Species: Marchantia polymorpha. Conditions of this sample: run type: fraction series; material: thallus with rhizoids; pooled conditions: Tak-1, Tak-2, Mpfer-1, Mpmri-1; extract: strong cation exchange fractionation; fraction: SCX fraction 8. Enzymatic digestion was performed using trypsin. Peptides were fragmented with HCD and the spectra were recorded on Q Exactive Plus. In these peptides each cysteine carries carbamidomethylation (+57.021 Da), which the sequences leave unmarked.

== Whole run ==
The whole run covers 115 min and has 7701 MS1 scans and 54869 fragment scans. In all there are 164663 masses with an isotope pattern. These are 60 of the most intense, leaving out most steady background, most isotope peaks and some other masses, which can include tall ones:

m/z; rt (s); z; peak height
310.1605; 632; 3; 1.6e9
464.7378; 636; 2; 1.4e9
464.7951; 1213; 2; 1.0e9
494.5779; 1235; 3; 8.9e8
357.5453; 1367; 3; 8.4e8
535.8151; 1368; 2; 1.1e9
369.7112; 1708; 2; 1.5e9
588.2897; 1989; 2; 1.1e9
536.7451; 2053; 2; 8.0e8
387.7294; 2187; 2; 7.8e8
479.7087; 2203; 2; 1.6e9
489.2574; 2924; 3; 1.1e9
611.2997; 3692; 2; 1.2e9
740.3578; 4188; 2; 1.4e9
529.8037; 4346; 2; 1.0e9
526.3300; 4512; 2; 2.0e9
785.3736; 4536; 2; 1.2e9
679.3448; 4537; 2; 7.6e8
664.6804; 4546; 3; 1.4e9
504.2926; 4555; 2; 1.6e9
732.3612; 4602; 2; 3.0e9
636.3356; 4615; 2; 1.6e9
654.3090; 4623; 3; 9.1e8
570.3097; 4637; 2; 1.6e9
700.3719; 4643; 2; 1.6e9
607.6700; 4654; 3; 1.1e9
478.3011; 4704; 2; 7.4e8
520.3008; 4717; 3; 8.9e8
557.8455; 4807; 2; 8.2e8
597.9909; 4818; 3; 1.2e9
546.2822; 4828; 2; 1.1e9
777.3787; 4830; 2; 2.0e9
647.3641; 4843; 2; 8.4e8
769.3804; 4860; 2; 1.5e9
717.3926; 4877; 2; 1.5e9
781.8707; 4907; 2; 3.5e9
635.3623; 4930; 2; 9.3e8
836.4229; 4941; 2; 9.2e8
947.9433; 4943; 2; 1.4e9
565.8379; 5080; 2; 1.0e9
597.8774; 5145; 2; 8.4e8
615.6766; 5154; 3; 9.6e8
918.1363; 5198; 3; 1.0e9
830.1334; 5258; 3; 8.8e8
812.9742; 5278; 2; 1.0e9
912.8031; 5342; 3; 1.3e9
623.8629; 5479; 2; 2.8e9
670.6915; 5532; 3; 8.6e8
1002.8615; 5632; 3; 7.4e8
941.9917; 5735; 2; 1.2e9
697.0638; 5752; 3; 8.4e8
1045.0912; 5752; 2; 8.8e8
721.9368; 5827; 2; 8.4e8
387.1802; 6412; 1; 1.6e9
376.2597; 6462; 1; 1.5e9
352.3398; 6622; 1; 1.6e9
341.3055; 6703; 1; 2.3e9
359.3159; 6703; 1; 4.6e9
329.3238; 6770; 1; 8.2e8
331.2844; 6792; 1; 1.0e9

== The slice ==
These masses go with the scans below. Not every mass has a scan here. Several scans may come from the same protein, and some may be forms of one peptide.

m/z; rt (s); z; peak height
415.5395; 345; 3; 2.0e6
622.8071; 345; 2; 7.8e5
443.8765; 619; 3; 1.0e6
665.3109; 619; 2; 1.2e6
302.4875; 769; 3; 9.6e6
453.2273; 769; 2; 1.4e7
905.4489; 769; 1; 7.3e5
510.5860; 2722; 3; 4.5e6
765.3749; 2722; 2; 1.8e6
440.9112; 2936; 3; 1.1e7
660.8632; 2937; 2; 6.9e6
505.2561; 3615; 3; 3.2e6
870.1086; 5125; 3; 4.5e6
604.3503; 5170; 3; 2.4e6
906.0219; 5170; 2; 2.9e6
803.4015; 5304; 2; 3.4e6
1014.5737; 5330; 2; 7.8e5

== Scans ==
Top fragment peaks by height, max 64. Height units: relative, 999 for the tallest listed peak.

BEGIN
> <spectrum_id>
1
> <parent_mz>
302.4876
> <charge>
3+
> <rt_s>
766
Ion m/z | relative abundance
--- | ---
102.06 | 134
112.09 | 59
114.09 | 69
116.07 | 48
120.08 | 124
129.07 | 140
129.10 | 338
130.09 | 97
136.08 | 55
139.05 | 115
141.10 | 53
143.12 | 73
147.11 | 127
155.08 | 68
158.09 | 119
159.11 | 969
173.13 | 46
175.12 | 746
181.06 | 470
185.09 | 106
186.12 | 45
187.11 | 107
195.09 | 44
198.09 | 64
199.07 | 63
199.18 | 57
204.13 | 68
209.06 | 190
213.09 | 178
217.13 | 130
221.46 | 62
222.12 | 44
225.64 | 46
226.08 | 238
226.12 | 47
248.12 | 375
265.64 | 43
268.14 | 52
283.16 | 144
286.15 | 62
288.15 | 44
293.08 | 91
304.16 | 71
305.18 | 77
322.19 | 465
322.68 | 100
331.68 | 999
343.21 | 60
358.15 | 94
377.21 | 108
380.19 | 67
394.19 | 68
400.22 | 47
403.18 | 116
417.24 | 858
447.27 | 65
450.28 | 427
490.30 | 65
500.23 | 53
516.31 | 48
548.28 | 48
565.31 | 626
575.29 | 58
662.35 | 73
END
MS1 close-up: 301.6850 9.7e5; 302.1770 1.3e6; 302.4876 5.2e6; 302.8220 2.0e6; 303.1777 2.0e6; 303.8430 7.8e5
Matches:
  ENPDKFR 99%
Annotation:
102.06 → a1
112.09 → imm. R-17
120.08 → imm. F
158.09 → y1-17
175.12 → y1
185.09 → int(PD-28)
213.09 → int(PD)
217.13 → y3-17^2
221.46 → y5^3
225.64 → y3^2
226.08 → b2-18
283.16 → y4^2
322.19 → y2
322.68 → y5-18^2
331.68 → y5^2
380.19 → y6-17^2
450.28 → y3
548.28 → y4-17
565.31 → y4

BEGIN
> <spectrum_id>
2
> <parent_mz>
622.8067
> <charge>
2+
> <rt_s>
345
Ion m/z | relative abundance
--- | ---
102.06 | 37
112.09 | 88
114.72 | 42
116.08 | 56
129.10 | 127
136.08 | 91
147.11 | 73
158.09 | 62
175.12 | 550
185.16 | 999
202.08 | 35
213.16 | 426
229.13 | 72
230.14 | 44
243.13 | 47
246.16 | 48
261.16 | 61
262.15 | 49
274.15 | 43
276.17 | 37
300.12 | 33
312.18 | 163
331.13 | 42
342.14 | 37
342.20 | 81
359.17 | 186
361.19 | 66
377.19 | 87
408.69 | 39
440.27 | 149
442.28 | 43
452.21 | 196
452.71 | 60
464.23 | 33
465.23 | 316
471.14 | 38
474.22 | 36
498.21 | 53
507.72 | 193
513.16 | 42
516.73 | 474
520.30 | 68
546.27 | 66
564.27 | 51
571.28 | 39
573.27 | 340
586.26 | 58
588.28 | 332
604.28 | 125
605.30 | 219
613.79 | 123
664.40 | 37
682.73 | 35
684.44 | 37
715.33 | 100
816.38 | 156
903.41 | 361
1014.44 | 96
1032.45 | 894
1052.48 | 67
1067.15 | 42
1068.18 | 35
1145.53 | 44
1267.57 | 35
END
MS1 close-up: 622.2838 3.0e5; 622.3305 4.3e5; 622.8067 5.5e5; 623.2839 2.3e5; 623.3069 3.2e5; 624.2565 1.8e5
Matches:
  VIESTCDKHR 99%
Annotation:
102.06 → imm. E
112.09 → imm. R-17
158.09 → y1-17
175.12 → y1
185.16 → a2
213.16 → b2
243.13 → int(IE)
312.18 → y2
342.20 → b3
408.69 → y6^2
440.27 → y3
452.21 → y7^2
507.72 → y8-18^2
516.73 → y8^2
564.27 → y9-18^2
573.27 → y9^2
613.79 → prec-18^2
715.33 → y5
816.38 → y6
903.41 → y7
1014.44 → y8-18
1032.45 → y8
1052.48 → b9-18
1145.53 → y9

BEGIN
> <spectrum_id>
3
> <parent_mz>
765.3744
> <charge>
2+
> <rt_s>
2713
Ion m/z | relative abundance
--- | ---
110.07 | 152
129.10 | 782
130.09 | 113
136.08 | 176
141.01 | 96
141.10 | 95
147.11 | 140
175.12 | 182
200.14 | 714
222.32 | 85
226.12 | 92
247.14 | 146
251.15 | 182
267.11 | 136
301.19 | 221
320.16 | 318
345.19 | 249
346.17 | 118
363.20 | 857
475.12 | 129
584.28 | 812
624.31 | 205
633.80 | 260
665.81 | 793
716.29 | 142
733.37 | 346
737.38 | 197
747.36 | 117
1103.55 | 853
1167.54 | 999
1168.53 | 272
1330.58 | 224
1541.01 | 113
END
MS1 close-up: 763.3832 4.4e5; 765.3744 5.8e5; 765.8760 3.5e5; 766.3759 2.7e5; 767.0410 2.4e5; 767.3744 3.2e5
Matches:
  AKYPAM(ox)DISYAAGR 90%
Annotation:
136.08 → imm. Y
175.12 → y1
200.14 → b2
345.19 → b3-18
346.17 → b3-17
363.20 → b3
584.28 → y11^2
624.31 → y6
633.80 → y12-64^2
665.81 → y12^2
733.37 → prec-64^2
737.38 → y7
1103.55 → y11-64
1167.54 → y11

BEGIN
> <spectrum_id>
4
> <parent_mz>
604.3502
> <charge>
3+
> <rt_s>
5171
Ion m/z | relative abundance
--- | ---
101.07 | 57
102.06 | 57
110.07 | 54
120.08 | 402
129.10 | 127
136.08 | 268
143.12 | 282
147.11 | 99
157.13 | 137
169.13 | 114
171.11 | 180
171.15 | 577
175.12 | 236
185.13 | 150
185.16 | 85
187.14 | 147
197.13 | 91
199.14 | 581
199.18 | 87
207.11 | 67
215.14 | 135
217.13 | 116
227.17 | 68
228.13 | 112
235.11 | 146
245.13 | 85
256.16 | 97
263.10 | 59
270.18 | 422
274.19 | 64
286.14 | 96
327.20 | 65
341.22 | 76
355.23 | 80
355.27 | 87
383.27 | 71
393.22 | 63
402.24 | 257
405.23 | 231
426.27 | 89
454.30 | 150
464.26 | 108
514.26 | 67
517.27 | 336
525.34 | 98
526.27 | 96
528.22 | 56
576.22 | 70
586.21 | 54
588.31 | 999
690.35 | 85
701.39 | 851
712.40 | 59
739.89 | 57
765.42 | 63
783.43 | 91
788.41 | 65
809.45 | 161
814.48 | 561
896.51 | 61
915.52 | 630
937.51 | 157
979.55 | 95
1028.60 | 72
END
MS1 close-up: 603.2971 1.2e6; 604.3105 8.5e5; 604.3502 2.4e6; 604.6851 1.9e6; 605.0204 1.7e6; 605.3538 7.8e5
Matches:
  VVALAAGSNITLLADQVR 99%
Annotation:
101.07 → imm. Q
143.12 → int(VA-28)
157.13 → int(AL-28)
171.11 → int(VA)
171.15 → a2
175.12 → y1
185.13 → int(AL)
187.14 → int(IT-28)
197.13 → int(IT-18)
199.14 → b2
199.18 → int(LL-28)
215.14 → int(IT)
227.17 → int(LL)
228.13 → int(NI)
256.16 → int(ALA)
270.18 → b3
274.19 → y2
327.20 → int(ALAA)
355.23 → int(VALA)
355.27 → a4
383.27 → b4
402.24 → y3
454.30 → b5
517.27 → y4
525.34 → b6
588.31 → y5
701.39 → y6
765.42 → b9-18
783.43 → b9
814.48 → y7
896.51 → b10
915.52 → y8
979.55 → b11-18
1028.60 → y9

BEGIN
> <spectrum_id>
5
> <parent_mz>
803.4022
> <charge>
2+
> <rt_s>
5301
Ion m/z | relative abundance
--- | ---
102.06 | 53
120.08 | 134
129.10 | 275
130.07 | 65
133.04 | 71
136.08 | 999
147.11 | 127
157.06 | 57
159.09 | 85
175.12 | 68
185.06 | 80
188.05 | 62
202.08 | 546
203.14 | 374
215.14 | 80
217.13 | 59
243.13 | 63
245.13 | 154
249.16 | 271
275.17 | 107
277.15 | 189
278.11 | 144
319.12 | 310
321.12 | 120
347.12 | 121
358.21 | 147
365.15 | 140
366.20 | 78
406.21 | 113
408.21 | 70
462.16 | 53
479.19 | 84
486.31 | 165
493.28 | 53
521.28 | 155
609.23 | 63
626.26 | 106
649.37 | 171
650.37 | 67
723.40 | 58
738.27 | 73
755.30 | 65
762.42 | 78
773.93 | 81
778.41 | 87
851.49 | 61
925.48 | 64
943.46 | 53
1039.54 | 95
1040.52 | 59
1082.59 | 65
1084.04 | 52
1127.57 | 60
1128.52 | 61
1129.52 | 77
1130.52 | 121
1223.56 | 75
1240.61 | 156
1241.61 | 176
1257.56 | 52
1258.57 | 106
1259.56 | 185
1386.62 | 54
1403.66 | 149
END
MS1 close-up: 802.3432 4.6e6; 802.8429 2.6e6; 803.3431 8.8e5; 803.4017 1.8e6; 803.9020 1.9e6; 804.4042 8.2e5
Matches:
  SNYNFEKPFLYLA 99%
Annotation:
102.06 → imm. E
120.08 → imm. F
136.08 → imm. Y
185.06 → b2-17
202.08 → b2
203.14 → y2
217.13 → int(PF-28)
245.13 → int(PF)
249.16 → int(LY-28)
277.15 → int(LY)
278.11 → int(NY)
358.21 → int(PFL)
365.15 → b3
366.20 → y3
462.16 → b4-17
479.19 → b4
486.31 → int(KPFL)
521.28 → int(PFLY)
609.23 → b5-17
626.26 → b5
723.40 → y6
738.27 → b6-17
755.30 → b6
851.49 → y7
1240.61 → b10
1241.61 → b10 13C
1403.66 → b11

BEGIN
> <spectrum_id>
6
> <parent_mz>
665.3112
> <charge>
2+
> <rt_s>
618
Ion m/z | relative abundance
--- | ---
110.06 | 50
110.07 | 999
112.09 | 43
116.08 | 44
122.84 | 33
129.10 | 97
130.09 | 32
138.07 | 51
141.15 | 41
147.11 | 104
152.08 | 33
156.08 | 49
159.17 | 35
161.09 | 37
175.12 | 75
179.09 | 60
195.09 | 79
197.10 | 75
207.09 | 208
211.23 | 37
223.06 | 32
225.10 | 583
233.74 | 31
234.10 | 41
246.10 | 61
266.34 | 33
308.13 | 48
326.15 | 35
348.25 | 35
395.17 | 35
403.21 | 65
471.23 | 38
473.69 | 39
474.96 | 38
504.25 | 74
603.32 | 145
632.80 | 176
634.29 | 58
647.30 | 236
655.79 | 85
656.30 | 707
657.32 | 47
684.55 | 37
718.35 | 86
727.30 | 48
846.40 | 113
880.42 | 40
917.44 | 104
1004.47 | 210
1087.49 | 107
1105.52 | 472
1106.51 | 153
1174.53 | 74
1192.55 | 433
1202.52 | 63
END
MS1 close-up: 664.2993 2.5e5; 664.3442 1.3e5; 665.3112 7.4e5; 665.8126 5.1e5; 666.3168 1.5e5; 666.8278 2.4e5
Matches:
  HSTSAQDVTGNGR 99%
Annotation:
110.07 → imm. H
112.09 → imm. R-17
175.12 → y1
197.10 → a2
207.09 → b2-18
225.10 → b2
308.13 → b3-18
326.15 → b3
395.17 → b4-18
403.21 → y4
504.25 → y5
603.32 → y6
656.30 → prec-18^2
718.35 → y7
727.30 → b7
846.40 → y8
917.44 → y9
1004.47 → y10
1087.49 → y11-18
1105.52 → y11
1174.53 → y12-18
1192.55 → y12

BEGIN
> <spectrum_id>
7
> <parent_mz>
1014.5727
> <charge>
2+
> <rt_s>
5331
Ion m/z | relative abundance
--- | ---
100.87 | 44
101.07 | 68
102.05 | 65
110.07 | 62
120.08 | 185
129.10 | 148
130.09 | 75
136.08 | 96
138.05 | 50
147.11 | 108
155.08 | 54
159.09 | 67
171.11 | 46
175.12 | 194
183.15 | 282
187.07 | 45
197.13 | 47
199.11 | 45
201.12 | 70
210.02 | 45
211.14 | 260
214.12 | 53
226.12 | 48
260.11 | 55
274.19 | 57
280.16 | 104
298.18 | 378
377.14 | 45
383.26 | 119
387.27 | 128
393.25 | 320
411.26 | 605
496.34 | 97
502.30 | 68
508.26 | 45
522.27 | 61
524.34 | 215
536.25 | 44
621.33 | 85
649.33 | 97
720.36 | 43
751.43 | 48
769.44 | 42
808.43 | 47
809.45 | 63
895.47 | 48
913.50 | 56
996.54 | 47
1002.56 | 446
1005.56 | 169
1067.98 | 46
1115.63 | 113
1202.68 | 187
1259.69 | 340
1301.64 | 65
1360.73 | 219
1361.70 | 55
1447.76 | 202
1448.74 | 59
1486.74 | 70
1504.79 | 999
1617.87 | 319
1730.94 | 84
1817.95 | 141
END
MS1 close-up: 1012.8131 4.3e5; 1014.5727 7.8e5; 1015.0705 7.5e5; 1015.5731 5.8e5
Matches:
  PISLIGSTGSIGTQTLDIVR 99%
Annotation:
101.07 → imm. Q
171.11 → int(IG)
175.12 → y1
183.15 → a2
201.12 → int(IS)
211.14 → b2
274.19 → y2
280.16 → b3-18
298.18 → b3
383.26 → a4
387.27 → y3
393.25 → b4-18
411.26 → b4
496.34 → a5
502.30 → y4
524.34 → b5
751.43 → b8-18
769.44 → b8
809.45 → y16^2
913.50 → b10
1002.56 → y9
1005.56 → prec-18^2
1115.63 → y10
1202.68 → y11
1259.69 → y12
1360.73 → y13
1447.76 → y14
1504.79 → y15
1617.87 → y16
1730.94 → y17

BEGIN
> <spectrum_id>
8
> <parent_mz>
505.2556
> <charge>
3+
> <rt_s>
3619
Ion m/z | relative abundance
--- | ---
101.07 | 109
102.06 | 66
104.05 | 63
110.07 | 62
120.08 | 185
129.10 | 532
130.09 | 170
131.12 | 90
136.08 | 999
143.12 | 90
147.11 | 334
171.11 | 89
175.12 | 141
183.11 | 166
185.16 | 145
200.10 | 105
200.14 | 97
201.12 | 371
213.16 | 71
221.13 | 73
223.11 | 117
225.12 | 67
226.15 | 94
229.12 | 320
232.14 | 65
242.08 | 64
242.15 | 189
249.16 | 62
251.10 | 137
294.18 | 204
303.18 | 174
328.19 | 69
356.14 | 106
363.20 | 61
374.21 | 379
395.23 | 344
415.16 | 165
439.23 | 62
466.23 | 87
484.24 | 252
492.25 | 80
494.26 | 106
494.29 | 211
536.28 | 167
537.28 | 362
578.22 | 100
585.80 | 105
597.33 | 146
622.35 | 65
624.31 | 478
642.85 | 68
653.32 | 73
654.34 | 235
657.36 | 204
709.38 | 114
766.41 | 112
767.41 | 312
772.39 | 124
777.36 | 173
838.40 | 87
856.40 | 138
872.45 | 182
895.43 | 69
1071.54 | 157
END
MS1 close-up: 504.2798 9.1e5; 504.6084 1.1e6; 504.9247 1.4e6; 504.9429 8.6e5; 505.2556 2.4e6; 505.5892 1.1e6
Against scan 3, the neutral mass is about 15.99 Da lighter. Recurring here: scan 3's b2, b3, y1 and y6.
Matches:
  AKYPAMDISYAAGR 99%
Annotation:
104.05 → imm. M
136.08 → imm. Y
175.12 → y1
183.11 → b2-17
200.10 → int(AAG)
200.14 → b2
232.14 → y2
303.18 → y3
363.20 → b3
374.21 → y4
415.16 → int(PAMD)
537.28 → y5
624.31 → y6
777.36 → b7
Another precursor seems to contribute: KPEELGSDYVTFK/3 at m/z 504.92, with y1 147.11, b2 226.15, y2 294.18, y3 395.23, b4 484.24, y4 494.29, b5 597.33, y5 657.36, y6 772.39, b8 856.40

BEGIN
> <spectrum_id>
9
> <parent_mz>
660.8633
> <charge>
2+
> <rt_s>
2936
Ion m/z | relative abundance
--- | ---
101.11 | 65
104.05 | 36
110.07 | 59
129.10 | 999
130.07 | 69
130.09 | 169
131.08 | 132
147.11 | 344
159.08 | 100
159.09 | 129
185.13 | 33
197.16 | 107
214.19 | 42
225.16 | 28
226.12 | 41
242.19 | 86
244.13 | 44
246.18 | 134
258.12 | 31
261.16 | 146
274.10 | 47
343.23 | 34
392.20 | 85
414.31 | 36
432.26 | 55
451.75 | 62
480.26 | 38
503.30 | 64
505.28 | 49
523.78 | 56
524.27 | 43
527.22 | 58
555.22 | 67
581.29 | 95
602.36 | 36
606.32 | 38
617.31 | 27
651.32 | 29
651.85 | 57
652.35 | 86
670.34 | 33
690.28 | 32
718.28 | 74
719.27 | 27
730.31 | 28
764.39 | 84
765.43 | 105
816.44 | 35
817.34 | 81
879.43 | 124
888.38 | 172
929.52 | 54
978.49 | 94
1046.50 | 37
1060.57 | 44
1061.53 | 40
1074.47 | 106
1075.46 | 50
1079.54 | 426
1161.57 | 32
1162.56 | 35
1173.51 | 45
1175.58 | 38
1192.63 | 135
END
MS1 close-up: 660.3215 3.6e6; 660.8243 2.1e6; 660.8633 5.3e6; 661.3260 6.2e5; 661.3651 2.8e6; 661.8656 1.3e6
Matches:
  KITVDSATLMNK 99%
Annotation:
101.11 → a1
104.05 → imm. M
129.10 → y1-18
130.09 → y1-17
147.11 → y1
214.19 → a2
225.16 → b2-17
242.19 → b2
244.13 → y2-17
261.16 → y2
343.23 → b3
392.20 → y3
505.28 → y4
606.32 → y5
651.85 → prec-18^2
652.35 → prec-17^2
764.39 → y7
816.44 → b8
879.43 → y8
929.52 → b9
978.49 → y9
1060.57 → b10
1061.53 → y10-18
1079.54 → y10
1175.58 → y11-17
1192.63 → y11
Another precursor seems to contribute: SADSGHYVAWVK/2 at m/z 660.32, with b2 159.08, y2 246.18, b3 274.10, y3 432.26, y4 503.30, b6 555.22, y5 602.36, b7 718.28, y6 765.43, b8 817.34, b9 888.38, b10 1074.47, y10 1161.57

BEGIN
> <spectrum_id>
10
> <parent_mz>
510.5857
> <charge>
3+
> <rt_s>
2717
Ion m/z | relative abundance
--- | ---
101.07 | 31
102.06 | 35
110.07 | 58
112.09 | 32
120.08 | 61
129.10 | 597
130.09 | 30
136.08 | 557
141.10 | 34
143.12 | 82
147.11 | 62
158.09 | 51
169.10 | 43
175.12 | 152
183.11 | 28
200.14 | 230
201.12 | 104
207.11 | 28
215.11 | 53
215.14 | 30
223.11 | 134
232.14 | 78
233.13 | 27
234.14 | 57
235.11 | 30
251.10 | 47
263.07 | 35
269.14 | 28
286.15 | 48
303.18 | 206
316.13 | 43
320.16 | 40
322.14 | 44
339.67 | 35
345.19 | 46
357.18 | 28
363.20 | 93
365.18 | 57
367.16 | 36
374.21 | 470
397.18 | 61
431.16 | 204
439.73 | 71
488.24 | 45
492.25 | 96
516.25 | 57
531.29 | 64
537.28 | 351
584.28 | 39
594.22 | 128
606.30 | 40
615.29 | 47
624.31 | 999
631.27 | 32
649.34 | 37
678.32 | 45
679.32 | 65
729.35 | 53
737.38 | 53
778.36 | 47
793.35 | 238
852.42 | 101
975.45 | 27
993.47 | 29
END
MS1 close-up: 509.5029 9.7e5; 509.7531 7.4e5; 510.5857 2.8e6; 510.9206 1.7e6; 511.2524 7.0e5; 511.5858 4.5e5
The same neutral mass as scan 3, at another charge and at about the same time. Shared peaks include scan 3's b2, b3, y1, y6 and y11^2.
Matches:
  AKYPAM(ox)DISYAAGR 99%
Annotation:
112.09 → imm. R-17
136.08 → imm. Y
141.10 → int(PA-28)
158.09 → y1-17
169.10 → int(PA)
175.12 → y1
183.11 → b2-17
200.14 → b2
201.12 → int(IS)
207.11 → int(YA-28)
215.11 → y2-17
223.11 → int(SY-28)
232.14 → y2
235.11 → int(YA)
251.10 → int(SY)
263.07 → int(M(ox)D)
269.14 → y5^2
286.15 → y3-17
303.18 → y3
316.13 → int(PAM(ox))
322.14 → int(SYA)
339.67 → b6^2
345.19 → b3-18
357.18 → y4-17
363.20 → b3
374.21 → y4
397.18 → b7^2
431.16 → int(PAM(ox)D)
531.29 → b5
537.28 → y5
584.28 → y11^2
606.30 → y6-18
624.31 → y6
631.27 → int(PAM(ox)DIS)
678.32 → b6
729.35 → b7-64
793.35 → b7
852.42 → y8
975.45 → b9-18
993.47 → b9

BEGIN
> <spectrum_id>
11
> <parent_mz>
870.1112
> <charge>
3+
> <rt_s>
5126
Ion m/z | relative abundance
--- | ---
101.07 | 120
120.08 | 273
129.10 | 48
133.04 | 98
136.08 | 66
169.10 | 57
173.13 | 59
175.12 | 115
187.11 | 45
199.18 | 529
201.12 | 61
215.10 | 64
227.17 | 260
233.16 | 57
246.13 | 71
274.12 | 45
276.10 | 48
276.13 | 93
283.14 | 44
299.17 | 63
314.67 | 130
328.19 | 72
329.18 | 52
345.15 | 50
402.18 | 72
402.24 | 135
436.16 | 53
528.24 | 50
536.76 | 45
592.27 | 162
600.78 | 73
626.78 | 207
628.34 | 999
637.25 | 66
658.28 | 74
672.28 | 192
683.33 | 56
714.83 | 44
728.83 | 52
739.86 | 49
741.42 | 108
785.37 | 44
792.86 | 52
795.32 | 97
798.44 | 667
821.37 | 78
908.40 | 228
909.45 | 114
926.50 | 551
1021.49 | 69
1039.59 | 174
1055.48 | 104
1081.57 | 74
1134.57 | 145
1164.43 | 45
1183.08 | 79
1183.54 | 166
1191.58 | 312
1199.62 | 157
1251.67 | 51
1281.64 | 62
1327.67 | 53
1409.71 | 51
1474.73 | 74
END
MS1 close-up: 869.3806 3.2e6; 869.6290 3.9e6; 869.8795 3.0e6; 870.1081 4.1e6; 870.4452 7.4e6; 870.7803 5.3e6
Matches:
  ILPADSEHSAIFQCIQGLPEGGLR 65%
  ILPADSEHSAIFQCIQGIPEGGLR 35%
The I/L forms fit the peaks equally well.
Annotation (best match):
101.07 → imm. Q
120.08 → imm. F
133.04 → imm. C(cam)
169.10 → int(PA)
175.12 → y1
199.18 → a2
227.17 → b2
246.13 → int(CI-28)
274.12 → int(CI)
276.13 → int(FQ)
299.17 → int(IQG)
314.67 → y6^2
402.18 → int(QCI)
402.24 → y4
436.16 → int(FQC)
628.34 → y6
637.25 → int(PADSEH)
741.42 → y7
785.37 → b14^2
798.44 → y8
926.50 → y9
1021.49 → b10
1039.59 → y10
1134.57 → b11
1191.58 → y22^2
1199.62 → y11
1281.64 → b12
1327.67 → y12
1409.71 → b13
1474.73 → y13

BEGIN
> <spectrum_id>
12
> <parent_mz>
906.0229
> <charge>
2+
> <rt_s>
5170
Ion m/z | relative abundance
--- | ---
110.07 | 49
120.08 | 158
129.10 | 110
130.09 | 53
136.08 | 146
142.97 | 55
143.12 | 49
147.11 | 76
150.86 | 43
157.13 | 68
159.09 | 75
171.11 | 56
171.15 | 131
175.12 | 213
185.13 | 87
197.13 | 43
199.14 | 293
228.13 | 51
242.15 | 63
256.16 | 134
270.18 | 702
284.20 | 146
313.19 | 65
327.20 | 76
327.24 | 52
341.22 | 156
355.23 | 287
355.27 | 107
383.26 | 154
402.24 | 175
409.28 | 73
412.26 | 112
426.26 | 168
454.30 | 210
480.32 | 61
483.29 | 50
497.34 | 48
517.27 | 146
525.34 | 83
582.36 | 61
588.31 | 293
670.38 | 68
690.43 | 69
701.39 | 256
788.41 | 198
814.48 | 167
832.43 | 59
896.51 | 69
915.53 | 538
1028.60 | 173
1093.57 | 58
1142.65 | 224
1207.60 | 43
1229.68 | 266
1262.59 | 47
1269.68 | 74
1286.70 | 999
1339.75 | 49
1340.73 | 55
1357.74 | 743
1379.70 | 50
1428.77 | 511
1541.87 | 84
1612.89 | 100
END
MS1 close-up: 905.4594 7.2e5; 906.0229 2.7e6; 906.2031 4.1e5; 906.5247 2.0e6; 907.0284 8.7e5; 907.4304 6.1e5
The same neutral mass as scan 4, at another charge and at about the same time. Recurring here: that scan's y1, y3, y4, y5, y6, y7, y8 and y9.
Matches:
  VVALAAGSNITLLADQVR 99%
Annotation:
143.12 → int(VA-28)
157.13 → int(AL-28)
171.11 → int(VA)
171.15 → a2
175.12 → y1
185.13 → int(AL)
199.14 → b2
228.13 → int(NI)
256.16 → int(ALA)
270.18 → b3
284.20 → int(VAL)
313.19 → int(LAAG)
327.20 → int(ALAA)
355.23 → int(VALA)
355.27 → a4
383.26 → b4
402.24 → y3
454.30 → b5
497.34 → a6
517.27 → y4
525.34 → b6
582.36 → b7
588.31 → y5
701.39 → y6
814.48 → y7
896.51 → b10
915.53 → y8
1028.60 → y9
1142.65 → y10
1229.68 → y11
1269.68 → y12-17
1286.70 → y12
1357.74 → y13
1428.77 → y14
1541.87 → y15
1612.89 → y16

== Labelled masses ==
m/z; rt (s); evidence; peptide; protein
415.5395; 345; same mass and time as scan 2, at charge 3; VIESTCDKHR; 1-deoxy-D-xylulose-5-phosphate reductoisomerase (A0A176WN44)
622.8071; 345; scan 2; VIESTCDKHR; 1-deoxy-D-xylulose-5-phosphate reductoisomerase (A0A176WN44)
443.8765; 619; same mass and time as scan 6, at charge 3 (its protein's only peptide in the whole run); HSTSAQDVTGNGR; t-SNARE coiled-coil homology domain-containing protein (A0AAF6BZ30) (rests on one peptide)
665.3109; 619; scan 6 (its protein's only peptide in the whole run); HSTSAQDVTGNGR; t-SNARE coiled-coil homology domain-containing protein (A0AAF6BZ30) (rests on one peptide)
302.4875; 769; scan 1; ENPDKFR; 1-deoxy-D-xylulose-5-phosphate reductoisomerase (A0A176WN44)
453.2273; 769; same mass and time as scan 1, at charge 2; ENPDKFR; 1-deoxy-D-xylulose-5-phosphate reductoisomerase (A0A176WN44)
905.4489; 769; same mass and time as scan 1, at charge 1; ENPDKFR; 1-deoxy-D-xylulose-5-phosphate reductoisomerase (A0A176WN44)
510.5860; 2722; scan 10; AKYPAM(ox)DISYAAGR; 1-deoxy-D-xylulose-5-phosphate reductoisomerase (A0A176WN44)
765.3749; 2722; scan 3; AKYPAM(ox)DISYAAGR; 1-deoxy-D-xylulose-5-phosphate reductoisomerase (A0A176WN44)
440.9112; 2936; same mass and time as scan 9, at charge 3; KITVDSATLMNK; 1-deoxy-D-xylulose-5-phosphate reductoisomerase (A0A176WN44)
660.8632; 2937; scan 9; KITVDSATLMNK; 1-deoxy-D-xylulose-5-phosphate reductoisomerase (A0A176WN44)
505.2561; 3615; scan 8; AKYPAMDISYAAGR; 1-deoxy-D-xylulose-5-phosphate reductoisomerase (A0A176WN44)
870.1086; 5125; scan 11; ILPADSEHSAIFQCIQGLPEGGLR (I or L uncertain); 1-deoxy-D-xylulose-5-phosphate reductoisomerase (A0A176WN44)
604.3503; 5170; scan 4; VVALAAGSNITLLADQVR; 1-deoxy-D-xylulose-5-phosphate reductoisomerase (A0A176WN44)
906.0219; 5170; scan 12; VVALAAGSNITLLADQVR; 1-deoxy-D-xylulose-5-phosphate reductoisomerase (A0A176WN44)
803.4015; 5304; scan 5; SNYNFEKPFLYLA; GTP-binding nuclear protein (A0A2R6WVA3)
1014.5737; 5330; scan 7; PISLIGSTGSIGTQTLDIVR; 1-deoxy-D-xylulose-5-phosphate reductoisomerase (A0A176WN44)

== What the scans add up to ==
- Scans 1, 2, 3, 4, 7, 8, 9, 10, 11 and 12: 7 peptides of 1-deoxy-D-xylulose-5-phosphate reductoisomerase (AXG93_2317s1010, A0A176WN44). These scans cover residues 188-232, 331-354, 392-403, 491-504 and 537-546 of its 587 residues.